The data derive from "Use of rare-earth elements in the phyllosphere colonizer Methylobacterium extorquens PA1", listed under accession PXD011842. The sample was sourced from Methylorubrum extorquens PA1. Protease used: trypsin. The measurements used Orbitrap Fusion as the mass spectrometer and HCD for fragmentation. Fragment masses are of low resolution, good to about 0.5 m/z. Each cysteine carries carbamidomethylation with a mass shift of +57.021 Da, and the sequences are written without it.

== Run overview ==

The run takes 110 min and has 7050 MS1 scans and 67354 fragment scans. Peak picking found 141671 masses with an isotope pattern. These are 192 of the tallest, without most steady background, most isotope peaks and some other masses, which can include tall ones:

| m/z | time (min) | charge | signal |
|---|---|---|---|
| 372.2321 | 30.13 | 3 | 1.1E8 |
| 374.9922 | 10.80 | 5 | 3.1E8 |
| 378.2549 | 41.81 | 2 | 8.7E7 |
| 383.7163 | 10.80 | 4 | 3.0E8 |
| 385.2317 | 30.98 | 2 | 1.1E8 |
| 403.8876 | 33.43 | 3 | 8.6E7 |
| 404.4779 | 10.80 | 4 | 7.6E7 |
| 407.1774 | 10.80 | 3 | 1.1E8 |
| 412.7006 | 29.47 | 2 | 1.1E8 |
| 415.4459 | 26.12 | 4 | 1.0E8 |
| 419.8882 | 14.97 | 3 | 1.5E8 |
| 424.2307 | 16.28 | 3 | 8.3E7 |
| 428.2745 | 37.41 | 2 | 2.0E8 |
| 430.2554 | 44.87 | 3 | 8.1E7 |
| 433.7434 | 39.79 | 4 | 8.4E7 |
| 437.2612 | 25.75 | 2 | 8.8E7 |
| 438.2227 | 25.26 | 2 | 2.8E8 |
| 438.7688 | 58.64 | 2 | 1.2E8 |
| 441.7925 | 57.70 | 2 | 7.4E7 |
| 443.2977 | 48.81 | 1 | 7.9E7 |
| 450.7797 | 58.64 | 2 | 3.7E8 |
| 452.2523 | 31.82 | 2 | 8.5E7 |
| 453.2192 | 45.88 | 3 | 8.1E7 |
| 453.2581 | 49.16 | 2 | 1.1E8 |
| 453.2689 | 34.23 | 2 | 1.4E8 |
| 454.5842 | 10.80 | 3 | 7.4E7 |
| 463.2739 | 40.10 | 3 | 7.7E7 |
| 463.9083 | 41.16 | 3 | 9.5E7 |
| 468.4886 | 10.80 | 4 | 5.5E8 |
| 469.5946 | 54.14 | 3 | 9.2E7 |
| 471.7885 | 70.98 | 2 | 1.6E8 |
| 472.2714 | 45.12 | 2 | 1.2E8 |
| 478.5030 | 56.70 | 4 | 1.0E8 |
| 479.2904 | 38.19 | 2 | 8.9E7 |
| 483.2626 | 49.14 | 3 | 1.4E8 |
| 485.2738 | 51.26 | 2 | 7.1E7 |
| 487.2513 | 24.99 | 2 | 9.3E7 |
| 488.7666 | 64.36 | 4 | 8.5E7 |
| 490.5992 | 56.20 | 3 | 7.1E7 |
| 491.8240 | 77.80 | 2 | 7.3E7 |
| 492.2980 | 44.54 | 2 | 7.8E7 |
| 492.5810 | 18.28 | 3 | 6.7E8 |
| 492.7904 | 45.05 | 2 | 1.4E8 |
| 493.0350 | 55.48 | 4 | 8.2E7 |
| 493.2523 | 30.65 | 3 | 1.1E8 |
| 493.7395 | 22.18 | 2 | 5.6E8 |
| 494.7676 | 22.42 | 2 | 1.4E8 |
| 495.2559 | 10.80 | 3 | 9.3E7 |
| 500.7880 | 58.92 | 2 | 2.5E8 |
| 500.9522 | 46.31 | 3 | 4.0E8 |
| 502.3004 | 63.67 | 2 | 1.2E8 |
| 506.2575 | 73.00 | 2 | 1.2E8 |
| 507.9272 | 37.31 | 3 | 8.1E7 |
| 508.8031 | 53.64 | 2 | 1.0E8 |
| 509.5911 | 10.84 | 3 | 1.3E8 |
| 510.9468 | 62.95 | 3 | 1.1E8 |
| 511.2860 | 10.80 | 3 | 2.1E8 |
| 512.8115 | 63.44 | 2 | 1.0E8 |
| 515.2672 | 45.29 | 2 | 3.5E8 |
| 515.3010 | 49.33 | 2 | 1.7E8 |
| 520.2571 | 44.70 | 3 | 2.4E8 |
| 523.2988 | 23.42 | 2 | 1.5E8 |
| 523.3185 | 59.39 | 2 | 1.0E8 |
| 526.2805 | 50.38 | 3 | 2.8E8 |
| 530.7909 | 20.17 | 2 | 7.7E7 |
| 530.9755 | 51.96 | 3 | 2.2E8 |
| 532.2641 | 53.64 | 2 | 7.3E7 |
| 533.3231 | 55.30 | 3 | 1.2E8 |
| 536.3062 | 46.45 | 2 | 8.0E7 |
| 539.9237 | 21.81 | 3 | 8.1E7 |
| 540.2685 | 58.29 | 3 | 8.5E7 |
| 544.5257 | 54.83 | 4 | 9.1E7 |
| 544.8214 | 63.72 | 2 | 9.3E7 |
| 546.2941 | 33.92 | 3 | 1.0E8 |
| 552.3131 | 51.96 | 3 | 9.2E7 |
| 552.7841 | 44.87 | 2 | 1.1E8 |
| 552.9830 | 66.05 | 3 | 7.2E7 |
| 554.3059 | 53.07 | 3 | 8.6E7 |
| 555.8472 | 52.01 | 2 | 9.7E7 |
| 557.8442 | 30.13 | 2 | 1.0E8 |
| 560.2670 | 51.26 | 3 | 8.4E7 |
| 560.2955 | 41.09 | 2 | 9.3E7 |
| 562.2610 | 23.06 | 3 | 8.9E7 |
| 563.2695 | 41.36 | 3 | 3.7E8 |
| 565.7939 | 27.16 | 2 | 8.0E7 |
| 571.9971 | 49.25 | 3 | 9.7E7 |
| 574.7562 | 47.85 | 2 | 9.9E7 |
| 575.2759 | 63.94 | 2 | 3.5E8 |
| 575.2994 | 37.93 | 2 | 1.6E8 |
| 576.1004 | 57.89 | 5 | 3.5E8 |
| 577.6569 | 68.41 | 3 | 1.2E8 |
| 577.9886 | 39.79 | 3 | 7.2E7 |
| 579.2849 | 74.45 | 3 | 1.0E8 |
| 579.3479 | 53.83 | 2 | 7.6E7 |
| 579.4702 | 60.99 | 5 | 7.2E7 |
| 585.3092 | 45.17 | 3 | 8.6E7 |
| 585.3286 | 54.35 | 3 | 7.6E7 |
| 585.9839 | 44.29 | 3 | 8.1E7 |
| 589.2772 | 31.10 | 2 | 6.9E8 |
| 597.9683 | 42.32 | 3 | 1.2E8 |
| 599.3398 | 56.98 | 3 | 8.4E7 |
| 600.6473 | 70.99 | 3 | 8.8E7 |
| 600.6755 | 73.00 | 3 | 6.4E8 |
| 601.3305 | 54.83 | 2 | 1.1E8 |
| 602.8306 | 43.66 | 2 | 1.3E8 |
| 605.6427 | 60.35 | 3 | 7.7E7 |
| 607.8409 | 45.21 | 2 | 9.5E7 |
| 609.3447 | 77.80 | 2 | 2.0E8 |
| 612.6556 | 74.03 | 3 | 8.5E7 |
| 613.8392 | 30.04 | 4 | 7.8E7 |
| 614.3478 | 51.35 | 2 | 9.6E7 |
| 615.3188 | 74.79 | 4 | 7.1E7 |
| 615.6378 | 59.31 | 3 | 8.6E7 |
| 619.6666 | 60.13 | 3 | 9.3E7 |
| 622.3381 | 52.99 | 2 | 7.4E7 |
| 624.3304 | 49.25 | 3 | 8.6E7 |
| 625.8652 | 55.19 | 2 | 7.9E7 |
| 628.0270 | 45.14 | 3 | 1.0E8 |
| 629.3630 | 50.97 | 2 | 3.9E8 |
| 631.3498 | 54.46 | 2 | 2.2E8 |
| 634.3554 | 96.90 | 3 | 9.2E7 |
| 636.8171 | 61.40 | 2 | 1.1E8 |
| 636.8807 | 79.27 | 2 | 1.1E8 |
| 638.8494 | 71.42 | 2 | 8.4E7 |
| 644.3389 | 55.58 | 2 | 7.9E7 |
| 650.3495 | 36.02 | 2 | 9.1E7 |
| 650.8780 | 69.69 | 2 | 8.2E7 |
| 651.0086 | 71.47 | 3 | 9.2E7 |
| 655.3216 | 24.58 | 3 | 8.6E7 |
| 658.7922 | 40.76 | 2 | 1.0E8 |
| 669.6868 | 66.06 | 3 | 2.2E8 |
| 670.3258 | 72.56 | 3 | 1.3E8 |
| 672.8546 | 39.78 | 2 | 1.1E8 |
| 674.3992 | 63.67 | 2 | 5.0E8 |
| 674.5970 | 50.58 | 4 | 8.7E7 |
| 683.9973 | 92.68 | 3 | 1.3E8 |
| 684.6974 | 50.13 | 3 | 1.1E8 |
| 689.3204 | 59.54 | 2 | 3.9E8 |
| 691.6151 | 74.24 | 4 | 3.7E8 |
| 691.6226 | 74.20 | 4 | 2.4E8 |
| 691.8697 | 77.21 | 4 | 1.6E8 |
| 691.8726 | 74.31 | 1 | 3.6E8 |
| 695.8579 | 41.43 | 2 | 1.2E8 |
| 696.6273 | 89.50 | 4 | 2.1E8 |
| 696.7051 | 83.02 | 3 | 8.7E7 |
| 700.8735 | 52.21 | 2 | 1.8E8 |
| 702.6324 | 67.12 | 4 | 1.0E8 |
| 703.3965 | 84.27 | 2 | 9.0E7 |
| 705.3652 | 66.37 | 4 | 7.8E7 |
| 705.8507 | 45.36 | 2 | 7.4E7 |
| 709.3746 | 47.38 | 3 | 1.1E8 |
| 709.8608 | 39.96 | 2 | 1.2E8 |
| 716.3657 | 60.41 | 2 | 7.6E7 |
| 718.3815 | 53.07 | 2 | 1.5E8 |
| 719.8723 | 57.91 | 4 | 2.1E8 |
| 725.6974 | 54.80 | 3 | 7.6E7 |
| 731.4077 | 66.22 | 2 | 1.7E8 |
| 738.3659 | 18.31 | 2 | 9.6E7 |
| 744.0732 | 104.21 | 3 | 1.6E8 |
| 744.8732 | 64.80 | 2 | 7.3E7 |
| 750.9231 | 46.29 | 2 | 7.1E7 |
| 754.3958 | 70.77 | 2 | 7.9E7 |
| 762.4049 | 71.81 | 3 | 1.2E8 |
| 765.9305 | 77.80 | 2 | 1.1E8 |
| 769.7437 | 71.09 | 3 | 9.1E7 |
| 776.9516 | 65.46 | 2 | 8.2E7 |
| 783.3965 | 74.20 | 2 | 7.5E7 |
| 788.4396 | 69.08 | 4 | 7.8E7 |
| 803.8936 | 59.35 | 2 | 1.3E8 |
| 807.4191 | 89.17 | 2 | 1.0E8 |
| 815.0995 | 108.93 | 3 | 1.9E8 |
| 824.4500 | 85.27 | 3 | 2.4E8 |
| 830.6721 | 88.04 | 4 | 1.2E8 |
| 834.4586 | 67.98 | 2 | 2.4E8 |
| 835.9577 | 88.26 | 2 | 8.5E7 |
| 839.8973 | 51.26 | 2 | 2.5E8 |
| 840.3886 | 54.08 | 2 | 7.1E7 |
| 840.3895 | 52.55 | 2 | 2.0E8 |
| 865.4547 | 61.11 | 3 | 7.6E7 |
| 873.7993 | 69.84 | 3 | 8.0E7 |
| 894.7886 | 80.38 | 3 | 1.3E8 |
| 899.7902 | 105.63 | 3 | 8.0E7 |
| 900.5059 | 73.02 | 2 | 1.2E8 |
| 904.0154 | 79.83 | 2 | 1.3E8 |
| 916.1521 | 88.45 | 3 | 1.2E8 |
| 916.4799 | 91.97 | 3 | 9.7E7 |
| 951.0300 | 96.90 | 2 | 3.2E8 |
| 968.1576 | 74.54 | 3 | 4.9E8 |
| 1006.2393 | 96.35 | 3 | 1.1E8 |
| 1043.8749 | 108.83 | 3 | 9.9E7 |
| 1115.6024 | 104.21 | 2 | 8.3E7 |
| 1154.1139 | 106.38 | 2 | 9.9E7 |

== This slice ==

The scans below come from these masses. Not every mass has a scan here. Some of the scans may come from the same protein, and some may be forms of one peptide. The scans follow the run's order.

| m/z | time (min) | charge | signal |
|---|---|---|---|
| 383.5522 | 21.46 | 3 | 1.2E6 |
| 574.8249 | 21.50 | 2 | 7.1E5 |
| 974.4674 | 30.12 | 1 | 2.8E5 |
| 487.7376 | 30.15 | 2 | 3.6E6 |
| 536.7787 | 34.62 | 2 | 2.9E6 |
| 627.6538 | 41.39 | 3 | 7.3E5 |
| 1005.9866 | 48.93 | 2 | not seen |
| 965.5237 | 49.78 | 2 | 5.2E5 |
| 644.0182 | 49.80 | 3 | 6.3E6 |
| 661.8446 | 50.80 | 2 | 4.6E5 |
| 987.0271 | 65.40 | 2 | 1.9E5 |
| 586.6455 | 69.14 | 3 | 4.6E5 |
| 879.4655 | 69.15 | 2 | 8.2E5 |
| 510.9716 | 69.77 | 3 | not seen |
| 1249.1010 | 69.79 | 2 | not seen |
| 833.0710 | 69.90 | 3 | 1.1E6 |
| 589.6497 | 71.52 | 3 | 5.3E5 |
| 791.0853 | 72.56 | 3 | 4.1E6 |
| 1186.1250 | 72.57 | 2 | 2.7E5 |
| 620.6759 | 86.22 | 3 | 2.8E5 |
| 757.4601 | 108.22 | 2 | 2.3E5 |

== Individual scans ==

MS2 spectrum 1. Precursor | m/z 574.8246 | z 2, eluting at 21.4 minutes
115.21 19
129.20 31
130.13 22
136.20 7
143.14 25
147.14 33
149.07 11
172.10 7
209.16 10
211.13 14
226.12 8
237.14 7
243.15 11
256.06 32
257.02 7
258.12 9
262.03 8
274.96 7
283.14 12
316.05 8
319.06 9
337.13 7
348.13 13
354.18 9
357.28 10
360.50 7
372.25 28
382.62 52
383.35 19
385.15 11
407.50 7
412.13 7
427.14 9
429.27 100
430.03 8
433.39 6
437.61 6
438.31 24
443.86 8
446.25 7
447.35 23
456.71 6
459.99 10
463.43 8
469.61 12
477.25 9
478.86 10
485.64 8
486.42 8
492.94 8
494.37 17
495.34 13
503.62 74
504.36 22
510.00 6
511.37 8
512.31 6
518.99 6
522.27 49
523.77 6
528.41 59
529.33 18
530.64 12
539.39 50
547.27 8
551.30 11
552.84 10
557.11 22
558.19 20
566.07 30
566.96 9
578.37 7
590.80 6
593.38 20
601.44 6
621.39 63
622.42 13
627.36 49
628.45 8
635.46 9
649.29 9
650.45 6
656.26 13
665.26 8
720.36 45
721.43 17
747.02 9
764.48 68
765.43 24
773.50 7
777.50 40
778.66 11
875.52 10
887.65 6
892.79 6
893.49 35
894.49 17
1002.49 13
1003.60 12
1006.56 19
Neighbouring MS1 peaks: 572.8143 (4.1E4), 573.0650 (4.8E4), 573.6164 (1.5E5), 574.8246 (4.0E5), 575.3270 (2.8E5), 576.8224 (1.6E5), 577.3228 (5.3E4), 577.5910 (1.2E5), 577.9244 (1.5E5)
Best match: AALEHVVGPQK, 0.99
Source protein: PTS fructose transporter subunit IIA (BK022_20445, A0A1S1P2A8, Methylorubrum extorquens)
Fragment matches: a2 (115.21) | y1-H2O (129.20) | b2 (143.14) | y1 (147.14) | b3 (256.06) | a4 (357.28) | y3 (372.25) | y7++ (382.62) | b4 (385.15) | y4 (429.27) | y8++ (447.35) | y5-NH3 (511.37) | b5 (522.27) | y5 (528.41) | y5 isotope (529.33) | y10++ (539.39) | parent-H2O++ (566.07) | a6 (593.38) | b6 (621.39) | b6 isotope (622.42) | y6 (627.36) | y6 isotope (628.45) | b7 (720.36) | b7 isotope (721.43) | y7 (764.48) | y7 isotope (765.43) | b8 (777.50) | b8 isotope (778.66) | y8-H2O (875.52) | y8 (893.49) | y8 isotope (894.49) | b10 (1002.49) | y9 (1006.56)

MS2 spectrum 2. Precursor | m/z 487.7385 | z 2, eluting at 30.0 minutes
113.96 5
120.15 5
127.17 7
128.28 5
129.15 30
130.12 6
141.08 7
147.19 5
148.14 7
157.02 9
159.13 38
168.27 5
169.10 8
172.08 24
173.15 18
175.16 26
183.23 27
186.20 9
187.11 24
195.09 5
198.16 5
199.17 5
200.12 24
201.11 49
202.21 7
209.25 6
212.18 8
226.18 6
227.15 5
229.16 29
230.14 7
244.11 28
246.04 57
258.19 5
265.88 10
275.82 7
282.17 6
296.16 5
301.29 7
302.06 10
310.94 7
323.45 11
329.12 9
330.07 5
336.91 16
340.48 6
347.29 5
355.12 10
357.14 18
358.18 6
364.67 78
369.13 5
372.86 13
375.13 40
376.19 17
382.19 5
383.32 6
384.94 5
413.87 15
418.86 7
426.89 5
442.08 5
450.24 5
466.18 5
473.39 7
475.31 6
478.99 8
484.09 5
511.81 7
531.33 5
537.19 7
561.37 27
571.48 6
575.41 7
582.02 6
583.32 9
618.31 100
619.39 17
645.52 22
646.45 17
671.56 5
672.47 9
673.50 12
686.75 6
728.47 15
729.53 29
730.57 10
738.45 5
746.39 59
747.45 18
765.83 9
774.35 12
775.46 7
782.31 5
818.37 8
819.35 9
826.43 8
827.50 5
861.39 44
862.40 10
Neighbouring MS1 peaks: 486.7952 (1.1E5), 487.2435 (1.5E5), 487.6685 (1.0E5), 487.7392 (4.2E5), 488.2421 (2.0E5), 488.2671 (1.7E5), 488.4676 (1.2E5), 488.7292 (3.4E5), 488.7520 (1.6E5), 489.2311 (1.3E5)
Best match: LDQGWEAR, 0.99
Source protein: Methylmalonyl-CoA mutase subunit beta (KEC54_13405, A0AAX3WNP2, Methylorubrum extorquens)
Fragment matches: immonium W (159.13) | y1 (175.16) | a2 (201.11) | b2 (229.16) | y2 (246.04) | a3 (329.12) | b3 (357.14) | y3 (375.13) | parent-H2O++ (478.99) | y4 (561.37) | b5-NH3 (583.32) | y5 (618.31) | y5 isotope (619.39) | y6 (746.39) | y6 isotope (747.45) | b7-H2O (782.31) | y7 (861.39) | y7 isotope (862.40)

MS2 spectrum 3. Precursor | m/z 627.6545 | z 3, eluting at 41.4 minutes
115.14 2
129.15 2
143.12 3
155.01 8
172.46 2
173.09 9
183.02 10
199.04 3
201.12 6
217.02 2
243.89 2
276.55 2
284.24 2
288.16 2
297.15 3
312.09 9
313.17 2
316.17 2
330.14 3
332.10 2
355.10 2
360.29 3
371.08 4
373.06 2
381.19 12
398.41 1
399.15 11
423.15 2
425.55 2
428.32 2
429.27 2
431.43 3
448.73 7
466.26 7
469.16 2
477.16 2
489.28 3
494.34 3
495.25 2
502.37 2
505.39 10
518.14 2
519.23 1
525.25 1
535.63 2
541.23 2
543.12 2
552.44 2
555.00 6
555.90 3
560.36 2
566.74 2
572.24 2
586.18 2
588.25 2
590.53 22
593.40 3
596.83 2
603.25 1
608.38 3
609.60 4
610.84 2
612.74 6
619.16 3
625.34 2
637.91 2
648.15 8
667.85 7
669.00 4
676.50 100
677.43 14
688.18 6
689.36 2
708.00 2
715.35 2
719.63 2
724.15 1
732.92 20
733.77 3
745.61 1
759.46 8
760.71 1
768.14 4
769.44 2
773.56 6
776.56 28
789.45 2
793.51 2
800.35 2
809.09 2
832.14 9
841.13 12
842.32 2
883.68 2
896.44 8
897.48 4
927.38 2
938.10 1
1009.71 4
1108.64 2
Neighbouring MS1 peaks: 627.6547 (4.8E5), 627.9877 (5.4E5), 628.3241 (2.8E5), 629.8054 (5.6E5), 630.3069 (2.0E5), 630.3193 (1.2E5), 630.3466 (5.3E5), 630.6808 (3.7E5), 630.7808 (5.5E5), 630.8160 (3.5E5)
Best match: EAESLGDAVLHAQEAGRK, 0.99
Source protein: PTS fructose transporter subunit IIA (BK022_20445, A0A1S1P2A8, Methylorubrum extorquens)
Fragment matches: a2 (173.09) | b2-H2O (183.02) | b2 (201.12) | b3-H2O (312.09) | b3 (330.14) | y3 (360.29) | b4-H2O (399.15) | y4 (431.43) | y9++ (505.39) | y5 (560.36) | y11++ (590.53) | y12++ (648.15) | y13++ (676.50) | y14++ (732.92) | y7 (759.46) | b8 (773.56) | y15++ (776.56) | y16-H2O++ (832.14) | y16++ (841.13) | y8 (896.44) | y8 isotope (897.48) | y9 (1009.71)

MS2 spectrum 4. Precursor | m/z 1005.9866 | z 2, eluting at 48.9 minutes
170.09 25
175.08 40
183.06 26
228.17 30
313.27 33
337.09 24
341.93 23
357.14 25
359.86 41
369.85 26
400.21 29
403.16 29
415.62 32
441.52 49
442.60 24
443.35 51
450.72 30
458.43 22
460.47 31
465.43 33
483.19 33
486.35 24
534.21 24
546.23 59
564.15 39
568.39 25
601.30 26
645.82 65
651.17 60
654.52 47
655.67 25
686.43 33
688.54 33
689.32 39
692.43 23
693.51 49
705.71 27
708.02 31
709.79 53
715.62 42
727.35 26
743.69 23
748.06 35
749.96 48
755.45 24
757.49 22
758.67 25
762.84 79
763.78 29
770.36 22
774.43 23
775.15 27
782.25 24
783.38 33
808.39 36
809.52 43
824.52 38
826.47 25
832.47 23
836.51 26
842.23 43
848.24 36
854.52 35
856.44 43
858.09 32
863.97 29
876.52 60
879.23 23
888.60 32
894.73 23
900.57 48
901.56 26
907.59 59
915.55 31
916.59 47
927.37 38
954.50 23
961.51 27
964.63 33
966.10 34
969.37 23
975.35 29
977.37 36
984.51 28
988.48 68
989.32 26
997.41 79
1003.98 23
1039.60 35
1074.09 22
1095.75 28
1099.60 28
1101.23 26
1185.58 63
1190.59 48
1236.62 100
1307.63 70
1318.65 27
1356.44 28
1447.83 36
Best match: SDTFIEKESSINEQIDR, 0.90
Source protein: UvrABC system protein B (uvrB, A0AAX3WCL1, Methylorubrum extorquens)
Fragment matches: y1 or a2 (175.08) | y3 (403.16) | b5-H2O (546.23) | b5 (564.15) | b6 (693.51) | y6 (774.43) | y14++ (854.52) | parent-H2O++ (997.41) | y10 (1190.59) | y11 (1318.65) | y12 (1447.83)

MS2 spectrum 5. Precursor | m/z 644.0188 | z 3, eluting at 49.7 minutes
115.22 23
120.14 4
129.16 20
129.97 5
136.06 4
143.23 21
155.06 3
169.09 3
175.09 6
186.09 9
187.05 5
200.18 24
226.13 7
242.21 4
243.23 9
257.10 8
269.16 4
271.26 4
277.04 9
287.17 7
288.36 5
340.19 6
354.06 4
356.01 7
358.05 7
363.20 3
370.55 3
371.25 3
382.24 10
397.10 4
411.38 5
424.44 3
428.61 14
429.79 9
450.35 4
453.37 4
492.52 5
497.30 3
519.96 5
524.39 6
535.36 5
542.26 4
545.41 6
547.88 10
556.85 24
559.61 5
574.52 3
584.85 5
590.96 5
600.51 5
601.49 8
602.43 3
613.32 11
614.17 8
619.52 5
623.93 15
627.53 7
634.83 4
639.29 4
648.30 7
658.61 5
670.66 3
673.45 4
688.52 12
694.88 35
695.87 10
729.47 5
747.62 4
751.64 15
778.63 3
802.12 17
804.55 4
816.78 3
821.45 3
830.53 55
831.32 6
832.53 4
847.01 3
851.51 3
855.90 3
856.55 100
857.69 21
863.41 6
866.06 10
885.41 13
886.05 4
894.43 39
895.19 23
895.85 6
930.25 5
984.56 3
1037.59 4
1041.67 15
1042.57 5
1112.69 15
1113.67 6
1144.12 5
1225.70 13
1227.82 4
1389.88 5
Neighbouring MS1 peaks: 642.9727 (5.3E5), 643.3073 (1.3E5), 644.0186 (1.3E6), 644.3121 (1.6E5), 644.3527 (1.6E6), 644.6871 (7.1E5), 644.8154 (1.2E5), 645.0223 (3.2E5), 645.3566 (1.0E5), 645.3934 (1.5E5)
Best match: AAGAGTIYLAGKPAEAEALR, 0.99
Source protein: a variant or close relative of Methylmalonyl-CoA mutase subunit beta (KEC54_13405, A0AAX3WNP2, Methylorubrum extorquens)
Fragment matches: a2 (115.22) | b2 (143.23) | b3 (200.18) | a4 (243.23) | b6-H2O (411.38) | b7-H2O (524.39) | y11-H2O++ (547.88) | y11++ (556.85) | y6 (688.52) | y13++ (694.88) | y14++ (751.64) | y15++ (802.12) | y16++ (830.53) | y8 (856.55) | y8 isotope (857.69) | y17++ (866.06) | y18++ (894.43) | y19++ (930.25) | y9 (984.56) | y10 (1041.67) | y10 isotope (1042.57) | y11 (1112.69) | y11 isotope (1113.67) | y12 (1225.70)

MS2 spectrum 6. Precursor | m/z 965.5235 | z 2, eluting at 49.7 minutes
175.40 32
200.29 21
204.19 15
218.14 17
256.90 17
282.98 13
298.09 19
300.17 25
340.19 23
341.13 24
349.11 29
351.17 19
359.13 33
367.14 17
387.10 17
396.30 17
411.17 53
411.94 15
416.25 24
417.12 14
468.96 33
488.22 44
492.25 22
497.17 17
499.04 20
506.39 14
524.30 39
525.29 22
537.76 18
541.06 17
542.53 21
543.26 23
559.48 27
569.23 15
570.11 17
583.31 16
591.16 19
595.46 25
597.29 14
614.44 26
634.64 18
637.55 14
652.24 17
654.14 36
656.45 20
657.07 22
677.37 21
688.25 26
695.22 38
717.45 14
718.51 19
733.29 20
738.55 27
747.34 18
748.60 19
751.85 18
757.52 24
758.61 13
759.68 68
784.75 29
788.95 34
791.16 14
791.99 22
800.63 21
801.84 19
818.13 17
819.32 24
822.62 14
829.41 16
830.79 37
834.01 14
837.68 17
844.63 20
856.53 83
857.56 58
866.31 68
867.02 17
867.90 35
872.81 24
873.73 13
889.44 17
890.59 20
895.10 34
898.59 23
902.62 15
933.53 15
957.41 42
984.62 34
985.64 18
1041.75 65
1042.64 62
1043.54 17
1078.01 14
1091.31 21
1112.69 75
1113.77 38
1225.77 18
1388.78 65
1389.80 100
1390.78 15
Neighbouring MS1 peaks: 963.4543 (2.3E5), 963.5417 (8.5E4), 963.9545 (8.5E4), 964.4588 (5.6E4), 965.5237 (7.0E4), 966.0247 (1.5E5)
Same neutral mass as scan 5, in a different charge state and at about the same time. The peaks in common include that scan's y8, y9, y10, y11, y12, y13++, y16++ and y17++.
Best match: AAGAGTIYLAGKPAEAEALR, 0.99
Source protein: a variant or close relative of Methylmalonyl-CoA mutase subunit beta (KEC54_13405, A0AAX3WNP2, Methylorubrum extorquens)
Fragment matches: y1 (175.40) | b3 (200.29) | a5 (300.17) | y3 (359.13) | b6-H2O (411.17) | y4 (488.22) | b7-H2O (524.30) | b7 (542.53) | y5 (559.48) | a8 (677.37) | y6 (688.25) | y13++ (695.22) | y7 (759.68) | b9-H2O (800.63) | y16++ (830.79) | y8 (856.53) | y8 isotope (857.56) | y17++ (866.31) | b10 (889.44) | parent-NH3++ (957.41) | y9 (984.62) | y9 isotope (985.64) | y10 (1041.75) | y11 (1112.69) | y11 isotope (1113.77) | y12 (1225.77) | y13 (1388.78)

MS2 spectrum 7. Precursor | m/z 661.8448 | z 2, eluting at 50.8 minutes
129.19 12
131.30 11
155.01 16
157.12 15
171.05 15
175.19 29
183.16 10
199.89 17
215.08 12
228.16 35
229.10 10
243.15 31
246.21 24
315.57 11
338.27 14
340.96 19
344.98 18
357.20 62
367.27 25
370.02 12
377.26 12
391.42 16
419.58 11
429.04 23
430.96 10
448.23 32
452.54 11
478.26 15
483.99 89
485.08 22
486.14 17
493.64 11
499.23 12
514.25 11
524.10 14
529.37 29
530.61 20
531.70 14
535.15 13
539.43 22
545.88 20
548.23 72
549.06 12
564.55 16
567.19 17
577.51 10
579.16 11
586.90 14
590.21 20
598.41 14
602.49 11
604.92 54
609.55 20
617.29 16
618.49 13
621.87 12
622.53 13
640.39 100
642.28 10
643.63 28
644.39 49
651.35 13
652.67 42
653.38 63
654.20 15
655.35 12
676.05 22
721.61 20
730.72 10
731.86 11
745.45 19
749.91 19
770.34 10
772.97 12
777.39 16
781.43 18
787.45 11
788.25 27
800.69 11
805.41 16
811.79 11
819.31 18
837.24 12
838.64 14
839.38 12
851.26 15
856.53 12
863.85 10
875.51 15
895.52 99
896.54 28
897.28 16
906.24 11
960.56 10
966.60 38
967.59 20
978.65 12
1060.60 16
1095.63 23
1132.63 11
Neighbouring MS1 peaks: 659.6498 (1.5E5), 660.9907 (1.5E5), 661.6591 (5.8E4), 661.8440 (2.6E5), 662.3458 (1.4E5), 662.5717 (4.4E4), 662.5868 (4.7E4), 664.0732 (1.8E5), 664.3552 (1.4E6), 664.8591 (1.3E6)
Best match: [+43.0058]-ALEAGGHDLAVAR, 0.85
Source protein: a variant or close relative of Methylmalonyl-CoA mutase subunit beta (KEC54_13405, A0AAX3WNP2, Methylorubrum extorquens)
Fragment matches: y1-H2O (157.12) | y1 (175.19) | b2 (228.16) | y2 (246.21) | b3 (357.20) | y7++ (391.42) | y9++ (448.23) | y10++ (483.99) | y5 (529.37) | y11++ (548.23) | y12++ (604.92) | y6 (644.39) | parent-H2O++ (652.67) | y7 (781.43) | y9 (895.52) | y9 isotope (896.54) | y10 (966.60) | y10 isotope (967.59) | y11 (1095.63)

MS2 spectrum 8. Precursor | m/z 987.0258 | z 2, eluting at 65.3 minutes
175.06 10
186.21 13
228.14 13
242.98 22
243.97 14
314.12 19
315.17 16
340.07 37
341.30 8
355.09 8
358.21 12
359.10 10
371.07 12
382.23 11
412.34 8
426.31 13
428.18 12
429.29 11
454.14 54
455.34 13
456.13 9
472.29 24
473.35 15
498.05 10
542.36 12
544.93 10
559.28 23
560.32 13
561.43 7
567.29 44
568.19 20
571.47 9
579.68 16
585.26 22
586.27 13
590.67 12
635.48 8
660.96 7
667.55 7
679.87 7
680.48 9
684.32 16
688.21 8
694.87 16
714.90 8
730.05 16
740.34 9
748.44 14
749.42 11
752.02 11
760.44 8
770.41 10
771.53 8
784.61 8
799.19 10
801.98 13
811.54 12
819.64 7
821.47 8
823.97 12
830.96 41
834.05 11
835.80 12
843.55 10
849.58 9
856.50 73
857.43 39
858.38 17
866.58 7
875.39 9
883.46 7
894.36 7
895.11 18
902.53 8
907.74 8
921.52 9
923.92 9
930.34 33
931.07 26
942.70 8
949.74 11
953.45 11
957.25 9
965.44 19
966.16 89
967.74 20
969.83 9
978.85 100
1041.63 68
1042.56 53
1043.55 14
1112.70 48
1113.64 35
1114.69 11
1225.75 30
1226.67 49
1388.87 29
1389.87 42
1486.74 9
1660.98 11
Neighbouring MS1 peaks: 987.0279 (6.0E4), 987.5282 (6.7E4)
Compared with scan 5, the neutral mass is about 43.00 Da heavier. The peaks in common include scan 5's y8, y10, y11, y12, y15++ and y19++. Shifted by that mass: that scan's b2 to 186.21.
Best match: [+43.0058]-AAGAGTIYLAGKPAEAEALR, 0.85
Source protein: a variant or close relative of Methylmalonyl-CoA mutase subunit beta (KEC54_13405, A0AAX3WNP2, Methylorubrum extorquens)
Fragment matches: y1 (175.06) | b2 (186.21) | b4 (314.12) | b5 (371.07) | b6 (472.29) | y5-NH3 (542.36) | y5 (559.28) | b7-H2O (567.29) | b7-H2O isotope (568.19) | b7 (585.26) | b8 (748.44) | y15++ (801.98) | b9-H2O or b18++ (843.55) | y8 (856.50) | y8 isotope (857.43) | y19++ (930.34) | y10 (1041.63) | y10 isotope (1042.56) | y11 (1112.70) | y11 isotope (1113.64) | y12 (1225.75) | y13 (1388.87)

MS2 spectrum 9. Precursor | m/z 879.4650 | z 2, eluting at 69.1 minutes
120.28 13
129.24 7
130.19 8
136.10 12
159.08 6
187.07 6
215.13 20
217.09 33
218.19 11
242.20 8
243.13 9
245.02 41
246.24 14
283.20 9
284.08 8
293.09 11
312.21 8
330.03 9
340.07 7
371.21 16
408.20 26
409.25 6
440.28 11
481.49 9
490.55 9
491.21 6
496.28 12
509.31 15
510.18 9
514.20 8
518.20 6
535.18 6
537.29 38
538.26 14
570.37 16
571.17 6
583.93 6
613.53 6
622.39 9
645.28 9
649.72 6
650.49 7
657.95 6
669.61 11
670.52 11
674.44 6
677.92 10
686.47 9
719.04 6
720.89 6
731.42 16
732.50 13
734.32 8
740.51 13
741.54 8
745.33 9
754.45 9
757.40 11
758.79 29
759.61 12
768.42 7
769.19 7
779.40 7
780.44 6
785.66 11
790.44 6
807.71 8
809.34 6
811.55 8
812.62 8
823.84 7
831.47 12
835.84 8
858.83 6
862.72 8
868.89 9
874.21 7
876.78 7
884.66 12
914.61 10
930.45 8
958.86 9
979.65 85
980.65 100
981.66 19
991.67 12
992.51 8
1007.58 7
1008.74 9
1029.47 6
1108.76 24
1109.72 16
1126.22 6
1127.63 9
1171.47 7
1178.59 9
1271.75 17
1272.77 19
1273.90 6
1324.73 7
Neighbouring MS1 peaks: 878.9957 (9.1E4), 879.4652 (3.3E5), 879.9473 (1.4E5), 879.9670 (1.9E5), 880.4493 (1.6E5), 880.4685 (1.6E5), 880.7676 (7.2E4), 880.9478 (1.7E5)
Best match: IEPFYEPAAAVAQPVR, 0.99
Source protein: Methylmalonyl-CoA mutase subunit beta (KEC54_13405, A0AAX3WNP2, Methylorubrum extorquens)
Fragment matches: immonium F (120.28) | immonium Y (136.10) | a2 (215.13) | b2 (243.13) | a3 (312.21) | y3 (371.21) | y10++ (490.55) | y5 (570.37) | y5 isotope (571.17) | a5 (622.39) | b5 (650.49) | y6 (669.61) | y7 (740.51) | y7 isotope (741.54) | b6 (779.40) | y8 (811.55) | y10 (979.65) | y11 (1108.76) | y11 isotope (1109.72) | y12 (1271.75)

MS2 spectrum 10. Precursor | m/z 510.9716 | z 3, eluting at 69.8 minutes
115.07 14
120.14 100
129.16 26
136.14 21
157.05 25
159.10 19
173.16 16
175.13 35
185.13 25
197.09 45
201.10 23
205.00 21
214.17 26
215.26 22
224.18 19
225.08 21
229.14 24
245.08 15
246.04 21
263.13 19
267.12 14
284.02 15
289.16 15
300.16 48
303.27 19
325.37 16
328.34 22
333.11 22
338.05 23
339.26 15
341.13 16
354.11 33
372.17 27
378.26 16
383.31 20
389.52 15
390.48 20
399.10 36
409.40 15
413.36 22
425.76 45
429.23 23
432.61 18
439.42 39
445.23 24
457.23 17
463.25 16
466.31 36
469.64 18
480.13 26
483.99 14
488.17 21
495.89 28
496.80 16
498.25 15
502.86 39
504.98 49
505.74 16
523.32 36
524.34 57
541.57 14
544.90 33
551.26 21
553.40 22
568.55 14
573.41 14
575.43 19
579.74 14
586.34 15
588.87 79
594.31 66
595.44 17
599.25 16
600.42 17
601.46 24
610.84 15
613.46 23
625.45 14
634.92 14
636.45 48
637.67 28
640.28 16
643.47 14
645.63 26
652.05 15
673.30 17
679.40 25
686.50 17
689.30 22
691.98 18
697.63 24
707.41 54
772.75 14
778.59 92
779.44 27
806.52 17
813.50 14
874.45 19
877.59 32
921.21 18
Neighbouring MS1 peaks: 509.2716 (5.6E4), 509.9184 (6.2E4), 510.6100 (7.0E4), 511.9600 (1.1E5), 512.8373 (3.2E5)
Best match: QLIADLVALQYKR, 0.99
Source protein: UvrABC system protein B (uvrB, A0AAX3WCL1, Methylorubrum extorquens)
Fragment matches: immonium Y (136.14) | y1 (175.13) | a2 (214.17) | b2-H2O (224.18) | y2 (303.27) | y7++ (439.42) | y3 (466.31) | y8++ (495.89) | parent-H2O+++ (504.98) | b5-H2O (523.32) | b10-H2O++ or b5-NH3 (524.34) | y9++ (553.40) | y10++ (588.87) | y4 (594.31) | y4 isotope (595.44) | y11++ (645.63) | y5 (707.41) | y6 (778.59) | y6 isotope (779.44) | y7 (877.59)

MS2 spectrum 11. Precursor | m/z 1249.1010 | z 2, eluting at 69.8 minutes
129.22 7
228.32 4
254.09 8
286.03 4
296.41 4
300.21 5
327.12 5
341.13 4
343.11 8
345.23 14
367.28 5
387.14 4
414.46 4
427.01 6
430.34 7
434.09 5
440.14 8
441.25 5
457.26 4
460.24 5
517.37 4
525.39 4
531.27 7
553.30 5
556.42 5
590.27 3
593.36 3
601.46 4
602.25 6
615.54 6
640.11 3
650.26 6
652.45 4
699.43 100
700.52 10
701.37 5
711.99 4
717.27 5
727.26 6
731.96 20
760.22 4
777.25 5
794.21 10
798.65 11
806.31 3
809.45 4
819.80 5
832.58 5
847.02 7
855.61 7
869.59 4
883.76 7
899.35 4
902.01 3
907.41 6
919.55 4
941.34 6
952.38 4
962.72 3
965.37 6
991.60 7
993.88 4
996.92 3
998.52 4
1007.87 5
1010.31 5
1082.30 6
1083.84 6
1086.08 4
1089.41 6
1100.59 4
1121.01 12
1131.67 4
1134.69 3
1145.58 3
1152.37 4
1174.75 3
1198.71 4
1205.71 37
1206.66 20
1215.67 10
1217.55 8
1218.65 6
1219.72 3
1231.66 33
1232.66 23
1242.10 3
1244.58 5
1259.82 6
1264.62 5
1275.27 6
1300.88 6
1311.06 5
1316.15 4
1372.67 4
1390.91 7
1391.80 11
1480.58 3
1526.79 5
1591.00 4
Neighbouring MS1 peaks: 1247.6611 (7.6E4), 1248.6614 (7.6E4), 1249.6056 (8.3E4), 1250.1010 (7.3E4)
Best match: IACLCSSDTVYQTEAVPAAEALK, 0.90
Source protein: a variant or close relative of Methylmalonyl-CoA mutase subunit beta (KEC54_13405, A0AAX3WNP2, Methylorubrum extorquens)
Fragment matches: y1-H2O (129.22) | b3-H2O (327.12) | b3 (345.23) | a4 (430.34) | b4-H2O (440.14) | y4 (460.24) | y5 (531.27) | a5 (590.27) | y7 (699.43) | y7 isotope (700.52) | y8 (798.65) | y9 (869.59) | b8 (907.41) | y10 (998.52) | b10-H2O (1089.41) | y13 (1390.91) | y15 (1591.00)

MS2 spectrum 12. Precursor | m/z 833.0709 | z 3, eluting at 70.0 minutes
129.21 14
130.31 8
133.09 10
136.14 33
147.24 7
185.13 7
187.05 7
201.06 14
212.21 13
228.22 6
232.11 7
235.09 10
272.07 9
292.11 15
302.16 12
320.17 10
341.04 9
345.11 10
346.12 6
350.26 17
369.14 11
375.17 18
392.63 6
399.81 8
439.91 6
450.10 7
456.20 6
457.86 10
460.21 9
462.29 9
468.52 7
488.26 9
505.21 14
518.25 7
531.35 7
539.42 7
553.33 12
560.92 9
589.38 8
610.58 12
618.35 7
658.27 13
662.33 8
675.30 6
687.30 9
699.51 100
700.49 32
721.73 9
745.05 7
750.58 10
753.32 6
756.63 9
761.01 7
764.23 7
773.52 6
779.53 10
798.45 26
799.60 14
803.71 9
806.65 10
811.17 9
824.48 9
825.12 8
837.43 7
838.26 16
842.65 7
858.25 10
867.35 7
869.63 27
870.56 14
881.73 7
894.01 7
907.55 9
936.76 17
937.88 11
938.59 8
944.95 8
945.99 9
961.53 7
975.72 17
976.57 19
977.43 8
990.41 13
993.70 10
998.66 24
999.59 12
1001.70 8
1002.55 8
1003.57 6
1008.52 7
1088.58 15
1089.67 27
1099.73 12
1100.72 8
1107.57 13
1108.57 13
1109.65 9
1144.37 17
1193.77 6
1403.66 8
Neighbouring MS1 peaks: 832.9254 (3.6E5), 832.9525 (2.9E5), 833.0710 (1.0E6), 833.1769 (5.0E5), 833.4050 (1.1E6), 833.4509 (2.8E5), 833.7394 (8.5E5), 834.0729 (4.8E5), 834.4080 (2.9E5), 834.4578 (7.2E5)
The same neutral mass as scan 11, in a different charge state and at about the same time. The peaks in common include scan 11's b3, b8, y5, y7, y8, y9 and y10.
Best match: IACLCSSDTVYQTEAVPAAEALK, 0.99
Source protein: a variant or close relative of Methylmalonyl-CoA mutase subunit beta (KEC54_13405, A0AAX3WNP2, Methylorubrum extorquens)
Fragment matches: y1-H2O (129.21) | immonium Y (136.14) | y1 (147.24) | b2 (185.13) | b3 (345.11) | y7++ (350.26) | y8++ (399.81) | y5 (531.35) | b5 (618.35) | y7 (699.51) | y7 isotope (700.49) | b13++ (750.58) | y8 (798.45) | y8 isotope (799.60) | y9 (869.63) | y9 isotope (870.56) | b8 (907.55) | b9-H2O (990.41) | y10 (998.66) | y10 isotope (999.59) | b9 (1008.52) | y11 (1099.73) | y11 isotope (1100.72) | b10 (1107.57)

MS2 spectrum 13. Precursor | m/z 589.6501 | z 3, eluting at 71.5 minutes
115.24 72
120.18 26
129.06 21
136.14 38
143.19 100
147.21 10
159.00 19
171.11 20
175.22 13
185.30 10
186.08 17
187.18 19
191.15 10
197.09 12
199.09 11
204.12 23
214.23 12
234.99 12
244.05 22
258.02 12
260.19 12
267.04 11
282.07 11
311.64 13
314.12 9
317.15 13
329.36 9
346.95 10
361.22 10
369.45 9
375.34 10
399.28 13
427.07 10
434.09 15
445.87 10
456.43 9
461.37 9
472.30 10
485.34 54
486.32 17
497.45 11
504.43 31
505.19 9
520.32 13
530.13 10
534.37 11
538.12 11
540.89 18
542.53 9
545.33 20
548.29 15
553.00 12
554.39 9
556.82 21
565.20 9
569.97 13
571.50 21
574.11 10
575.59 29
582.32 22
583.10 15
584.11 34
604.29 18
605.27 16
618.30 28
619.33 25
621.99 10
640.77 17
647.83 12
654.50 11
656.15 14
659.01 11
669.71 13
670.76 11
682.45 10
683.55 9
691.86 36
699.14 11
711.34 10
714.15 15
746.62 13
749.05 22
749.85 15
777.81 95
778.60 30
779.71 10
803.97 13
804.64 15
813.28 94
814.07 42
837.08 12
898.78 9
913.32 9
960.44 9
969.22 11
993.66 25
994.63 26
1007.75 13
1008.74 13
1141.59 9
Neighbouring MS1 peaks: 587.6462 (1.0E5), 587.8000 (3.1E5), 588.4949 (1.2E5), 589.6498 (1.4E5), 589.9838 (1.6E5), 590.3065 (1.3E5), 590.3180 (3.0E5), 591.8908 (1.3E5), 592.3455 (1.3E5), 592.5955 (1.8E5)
Best match: no confident match

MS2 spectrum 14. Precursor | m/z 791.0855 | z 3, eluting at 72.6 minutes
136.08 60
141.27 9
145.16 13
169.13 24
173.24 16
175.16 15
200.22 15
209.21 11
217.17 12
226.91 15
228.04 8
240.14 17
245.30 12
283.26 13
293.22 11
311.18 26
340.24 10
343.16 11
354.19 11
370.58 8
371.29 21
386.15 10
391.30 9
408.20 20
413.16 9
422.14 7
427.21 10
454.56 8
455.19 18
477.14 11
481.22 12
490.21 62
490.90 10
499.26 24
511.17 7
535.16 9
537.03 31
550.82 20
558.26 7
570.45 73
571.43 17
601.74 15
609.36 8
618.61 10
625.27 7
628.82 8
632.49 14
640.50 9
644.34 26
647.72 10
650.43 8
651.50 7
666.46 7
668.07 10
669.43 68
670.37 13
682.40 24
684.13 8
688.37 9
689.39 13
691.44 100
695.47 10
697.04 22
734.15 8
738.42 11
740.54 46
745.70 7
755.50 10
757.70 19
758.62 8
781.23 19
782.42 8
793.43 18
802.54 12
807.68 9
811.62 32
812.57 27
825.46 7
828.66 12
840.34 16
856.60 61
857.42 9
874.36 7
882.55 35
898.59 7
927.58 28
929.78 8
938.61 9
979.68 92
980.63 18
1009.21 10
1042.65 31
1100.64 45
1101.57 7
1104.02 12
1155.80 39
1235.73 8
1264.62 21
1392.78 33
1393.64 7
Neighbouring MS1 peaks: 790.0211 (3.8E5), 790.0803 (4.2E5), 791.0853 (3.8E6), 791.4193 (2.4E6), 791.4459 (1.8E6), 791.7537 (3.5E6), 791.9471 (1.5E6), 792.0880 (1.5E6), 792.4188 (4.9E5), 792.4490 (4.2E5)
Relative to scan 9, the neutral mass is about 613.32 Da heavier. Shared peaks include that scan's y3, y5, y6, y7, y8 and y10. Shifted by that mass: scan 9's b2 to 856.60 (b8 here), b6 to 1392.78 (b12 here).
Best match: TADGLRIEPFYEPAAAVAQPVR, 0.99
Source protein: Methylmalonyl-CoA mutase subunit beta (KEC54_13405, A0AAX3WNP2, Methylorubrum extorquens)
Fragment matches: immonium Y (136.08) | a2 (145.16) | b2 (173.24) | y1 (175.16) | y3 (371.29) | y4 (499.26) | b10++ (550.82) | y5 (570.45) | y5 isotope (571.43) | b11++ (632.49) | y6 (669.43) | y6 isotope (670.37) | b12++ (697.04) | y20+++ (734.15) | y7 (740.54) | b13++ (745.70) | b14++ (781.23) | b15-H2O++ (807.68) | y8 (811.62) | b8 (856.60) | b8 isotope (857.42) | y9 (882.55) | y10 (979.68) | y10 isotope (980.63) | y19++ (1042.65) | b10 (1100.64) | b10 isotope (1101.57) | b12 (1392.78) | b12 isotope (1393.64)

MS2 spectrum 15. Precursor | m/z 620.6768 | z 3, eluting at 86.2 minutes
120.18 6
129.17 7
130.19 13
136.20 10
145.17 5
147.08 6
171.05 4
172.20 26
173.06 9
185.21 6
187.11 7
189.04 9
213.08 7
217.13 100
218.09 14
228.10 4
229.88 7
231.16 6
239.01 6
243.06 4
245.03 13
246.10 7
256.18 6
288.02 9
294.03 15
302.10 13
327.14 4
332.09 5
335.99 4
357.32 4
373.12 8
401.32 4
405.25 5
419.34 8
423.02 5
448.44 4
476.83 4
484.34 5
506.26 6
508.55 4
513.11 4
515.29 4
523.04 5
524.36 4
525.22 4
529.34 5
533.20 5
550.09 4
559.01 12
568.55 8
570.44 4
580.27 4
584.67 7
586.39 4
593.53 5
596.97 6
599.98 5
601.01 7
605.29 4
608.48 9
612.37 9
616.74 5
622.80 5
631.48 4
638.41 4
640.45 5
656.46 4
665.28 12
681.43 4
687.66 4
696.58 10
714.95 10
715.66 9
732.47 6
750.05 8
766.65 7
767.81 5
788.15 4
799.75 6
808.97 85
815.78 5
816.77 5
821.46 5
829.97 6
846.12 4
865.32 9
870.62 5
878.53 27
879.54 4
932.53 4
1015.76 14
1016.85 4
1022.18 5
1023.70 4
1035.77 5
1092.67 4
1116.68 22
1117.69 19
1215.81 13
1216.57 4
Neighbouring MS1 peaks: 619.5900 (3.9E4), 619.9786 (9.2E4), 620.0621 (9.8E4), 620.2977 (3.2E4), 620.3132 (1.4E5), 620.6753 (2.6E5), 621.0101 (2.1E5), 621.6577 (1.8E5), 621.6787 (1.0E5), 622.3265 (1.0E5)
Best match: MIGMVLVTHGLLATEFK, 0.99
Source protein: PTS fructose transporter subunit IIA (BK022_20445, A0A1S1P2A8, Methylorubrum extorquens)
Fragment matches: immonium F (120.18) | y1-NH3 (130.19) | y1 (147.08) | a2 (217.13) | b2 (245.03) | y2 (294.03) | b3 (302.10) | y4 (524.36) | y10++ (559.01) | y11++ (608.48) | y12++ (665.28) | y7 (821.46) | y16++ (865.32) | y8 (878.53) | y8 isotope (879.54) | y9 (1015.76) | y9 isotope (1016.85) | y10 (1116.68) | y10 isotope (1117.69) | y11 (1215.81)

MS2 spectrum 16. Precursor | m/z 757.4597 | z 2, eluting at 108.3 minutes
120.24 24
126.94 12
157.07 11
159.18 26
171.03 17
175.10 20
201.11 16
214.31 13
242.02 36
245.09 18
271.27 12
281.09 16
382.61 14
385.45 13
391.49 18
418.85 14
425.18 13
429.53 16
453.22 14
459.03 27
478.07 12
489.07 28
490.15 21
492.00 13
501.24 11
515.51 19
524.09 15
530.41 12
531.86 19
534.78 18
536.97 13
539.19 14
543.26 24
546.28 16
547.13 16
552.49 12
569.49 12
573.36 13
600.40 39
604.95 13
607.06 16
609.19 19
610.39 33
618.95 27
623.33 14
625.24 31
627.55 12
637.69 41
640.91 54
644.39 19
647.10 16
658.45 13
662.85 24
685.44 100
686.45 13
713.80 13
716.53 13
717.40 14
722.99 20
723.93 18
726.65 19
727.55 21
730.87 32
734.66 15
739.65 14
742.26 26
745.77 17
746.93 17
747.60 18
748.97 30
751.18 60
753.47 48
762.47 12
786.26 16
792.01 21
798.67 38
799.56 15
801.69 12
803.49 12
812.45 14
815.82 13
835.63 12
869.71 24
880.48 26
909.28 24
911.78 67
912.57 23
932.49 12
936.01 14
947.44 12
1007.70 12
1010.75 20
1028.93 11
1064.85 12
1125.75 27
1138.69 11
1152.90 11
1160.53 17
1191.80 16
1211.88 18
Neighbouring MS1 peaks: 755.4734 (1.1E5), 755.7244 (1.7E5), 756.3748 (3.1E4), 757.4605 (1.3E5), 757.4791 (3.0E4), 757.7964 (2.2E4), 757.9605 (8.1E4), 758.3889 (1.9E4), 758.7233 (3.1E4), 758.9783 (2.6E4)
Best match: LGAFDVLIGINLLR, 0.99
Source protein: UvrABC system protein B (uvrB, A0AAX3WCL1, Methylorubrum extorquens)
Fragment matches: immonium F (120.24) | y1-H2O (157.07) | b2 (171.03) | y1 (175.10) | a3 (214.31) | b3 (242.02) | y4 (515.51) | y5-H2O (610.39) | y6 (685.44) | y6 isotope (686.45) | b7 (716.53) | y7 (798.67) | y7 isotope (799.56) | y8 (911.78) | y9 (1010.75) | y10 (1125.75)

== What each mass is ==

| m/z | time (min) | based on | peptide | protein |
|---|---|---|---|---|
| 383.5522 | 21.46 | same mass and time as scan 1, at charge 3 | AALEHVVGPQK | PTS fructose transporter subunit IIA (A0A1S1P2A8) |
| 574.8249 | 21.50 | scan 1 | AALEHVVGPQK | PTS fructose transporter subunit IIA (A0A1S1P2A8) |
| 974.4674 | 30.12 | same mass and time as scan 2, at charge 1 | LDQGWEAR | Methylmalonyl-CoA mutase subunit beta (A0AAX3WNP2) |
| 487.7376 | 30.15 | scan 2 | LDQGWEAR | Methylmalonyl-CoA mutase subunit beta (A0AAX3WNP2) |
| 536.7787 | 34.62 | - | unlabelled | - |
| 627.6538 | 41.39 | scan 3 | EAESLGDAVLHAQEAGRK | PTS fructose transporter subunit IIA (A0A1S1P2A8) |
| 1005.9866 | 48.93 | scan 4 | SDTFIEKESSINEQIDR | uvrB |
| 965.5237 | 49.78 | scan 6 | AAGAGTIYLAGKPAEAEALR | a variant or close relative of Methylmalonyl-CoA mutase subunit beta (A0AAX3WNP2) |
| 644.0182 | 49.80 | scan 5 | AAGAGTIYLAGKPAEAEALR | a variant or close relative of Methylmalonyl-CoA mutase subunit beta (A0AAX3WNP2) |
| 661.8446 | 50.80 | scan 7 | [+43.0058]-ALEAGGHDLAVAR | a variant or close relative of Methylmalonyl-CoA mutase subunit beta (A0AAX3WNP2) |
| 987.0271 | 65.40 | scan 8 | [+43.0058]-AAGAGTIYLAGKPAEAEALR | a variant or close relative of Methylmalonyl-CoA mutase subunit beta (A0AAX3WNP2) |
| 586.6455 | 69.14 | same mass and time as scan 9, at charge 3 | IEPFYEPAAAVAQPVR | Methylmalonyl-CoA mutase subunit beta (A0AAX3WNP2) |
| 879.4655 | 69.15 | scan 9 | IEPFYEPAAAVAQPVR | Methylmalonyl-CoA mutase subunit beta (A0AAX3WNP2) |
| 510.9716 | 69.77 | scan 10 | QLIADLVALQYKR | uvrB |
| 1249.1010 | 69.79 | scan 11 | IACLCSSDTVYQTEAVPAAEALK | a variant or close relative of Methylmalonyl-CoA mutase subunit beta (A0AAX3WNP2) |
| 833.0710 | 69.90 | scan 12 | IACLCSSDTVYQTEAVPAAEALK | a variant or close relative of Methylmalonyl-CoA mutase subunit beta (A0AAX3WNP2) |
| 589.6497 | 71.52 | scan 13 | unlabelled | - |
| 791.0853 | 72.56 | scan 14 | TADGLRIEPFYEPAAAVAQPVR | Methylmalonyl-CoA mutase subunit beta (A0AAX3WNP2) |
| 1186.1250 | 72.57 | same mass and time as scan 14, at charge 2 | TADGLRIEPFYEPAAAVAQPVR | Methylmalonyl-CoA mutase subunit beta (A0AAX3WNP2) |
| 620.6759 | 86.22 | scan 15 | MIGMVLVTHGLLATEFK | PTS fructose transporter subunit IIA (A0A1S1P2A8) |
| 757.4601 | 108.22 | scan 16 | LGAFDVLIGINLLR | uvrB |

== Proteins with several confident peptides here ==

- Scans 1, 3 and 15: 3 peptides of PTS fructose transporter subunit IIA (BK022_20445, A0A1S1P2A8, Methylorubrum extorquens). These scans cover residues 1-28 and 104-121 of its 133 residues.
- Scans 2, 5, 6, 7, 8, 9, 11, 12 and 14: 6 peptides of Methylmalonyl-CoA mutase subunit beta (KEC54_13405, A0AAX3WNP2, Methylorubrum extorquens) or of its close relatives.
- Scans 4, 10 and 16: 3 peptides of UvrABC system protein B (uvrB, A0AAX3WCL1, Methylorubrum extorquens). These scans cover residues 282-298, 348-360 and 671-684 of its 916 residues.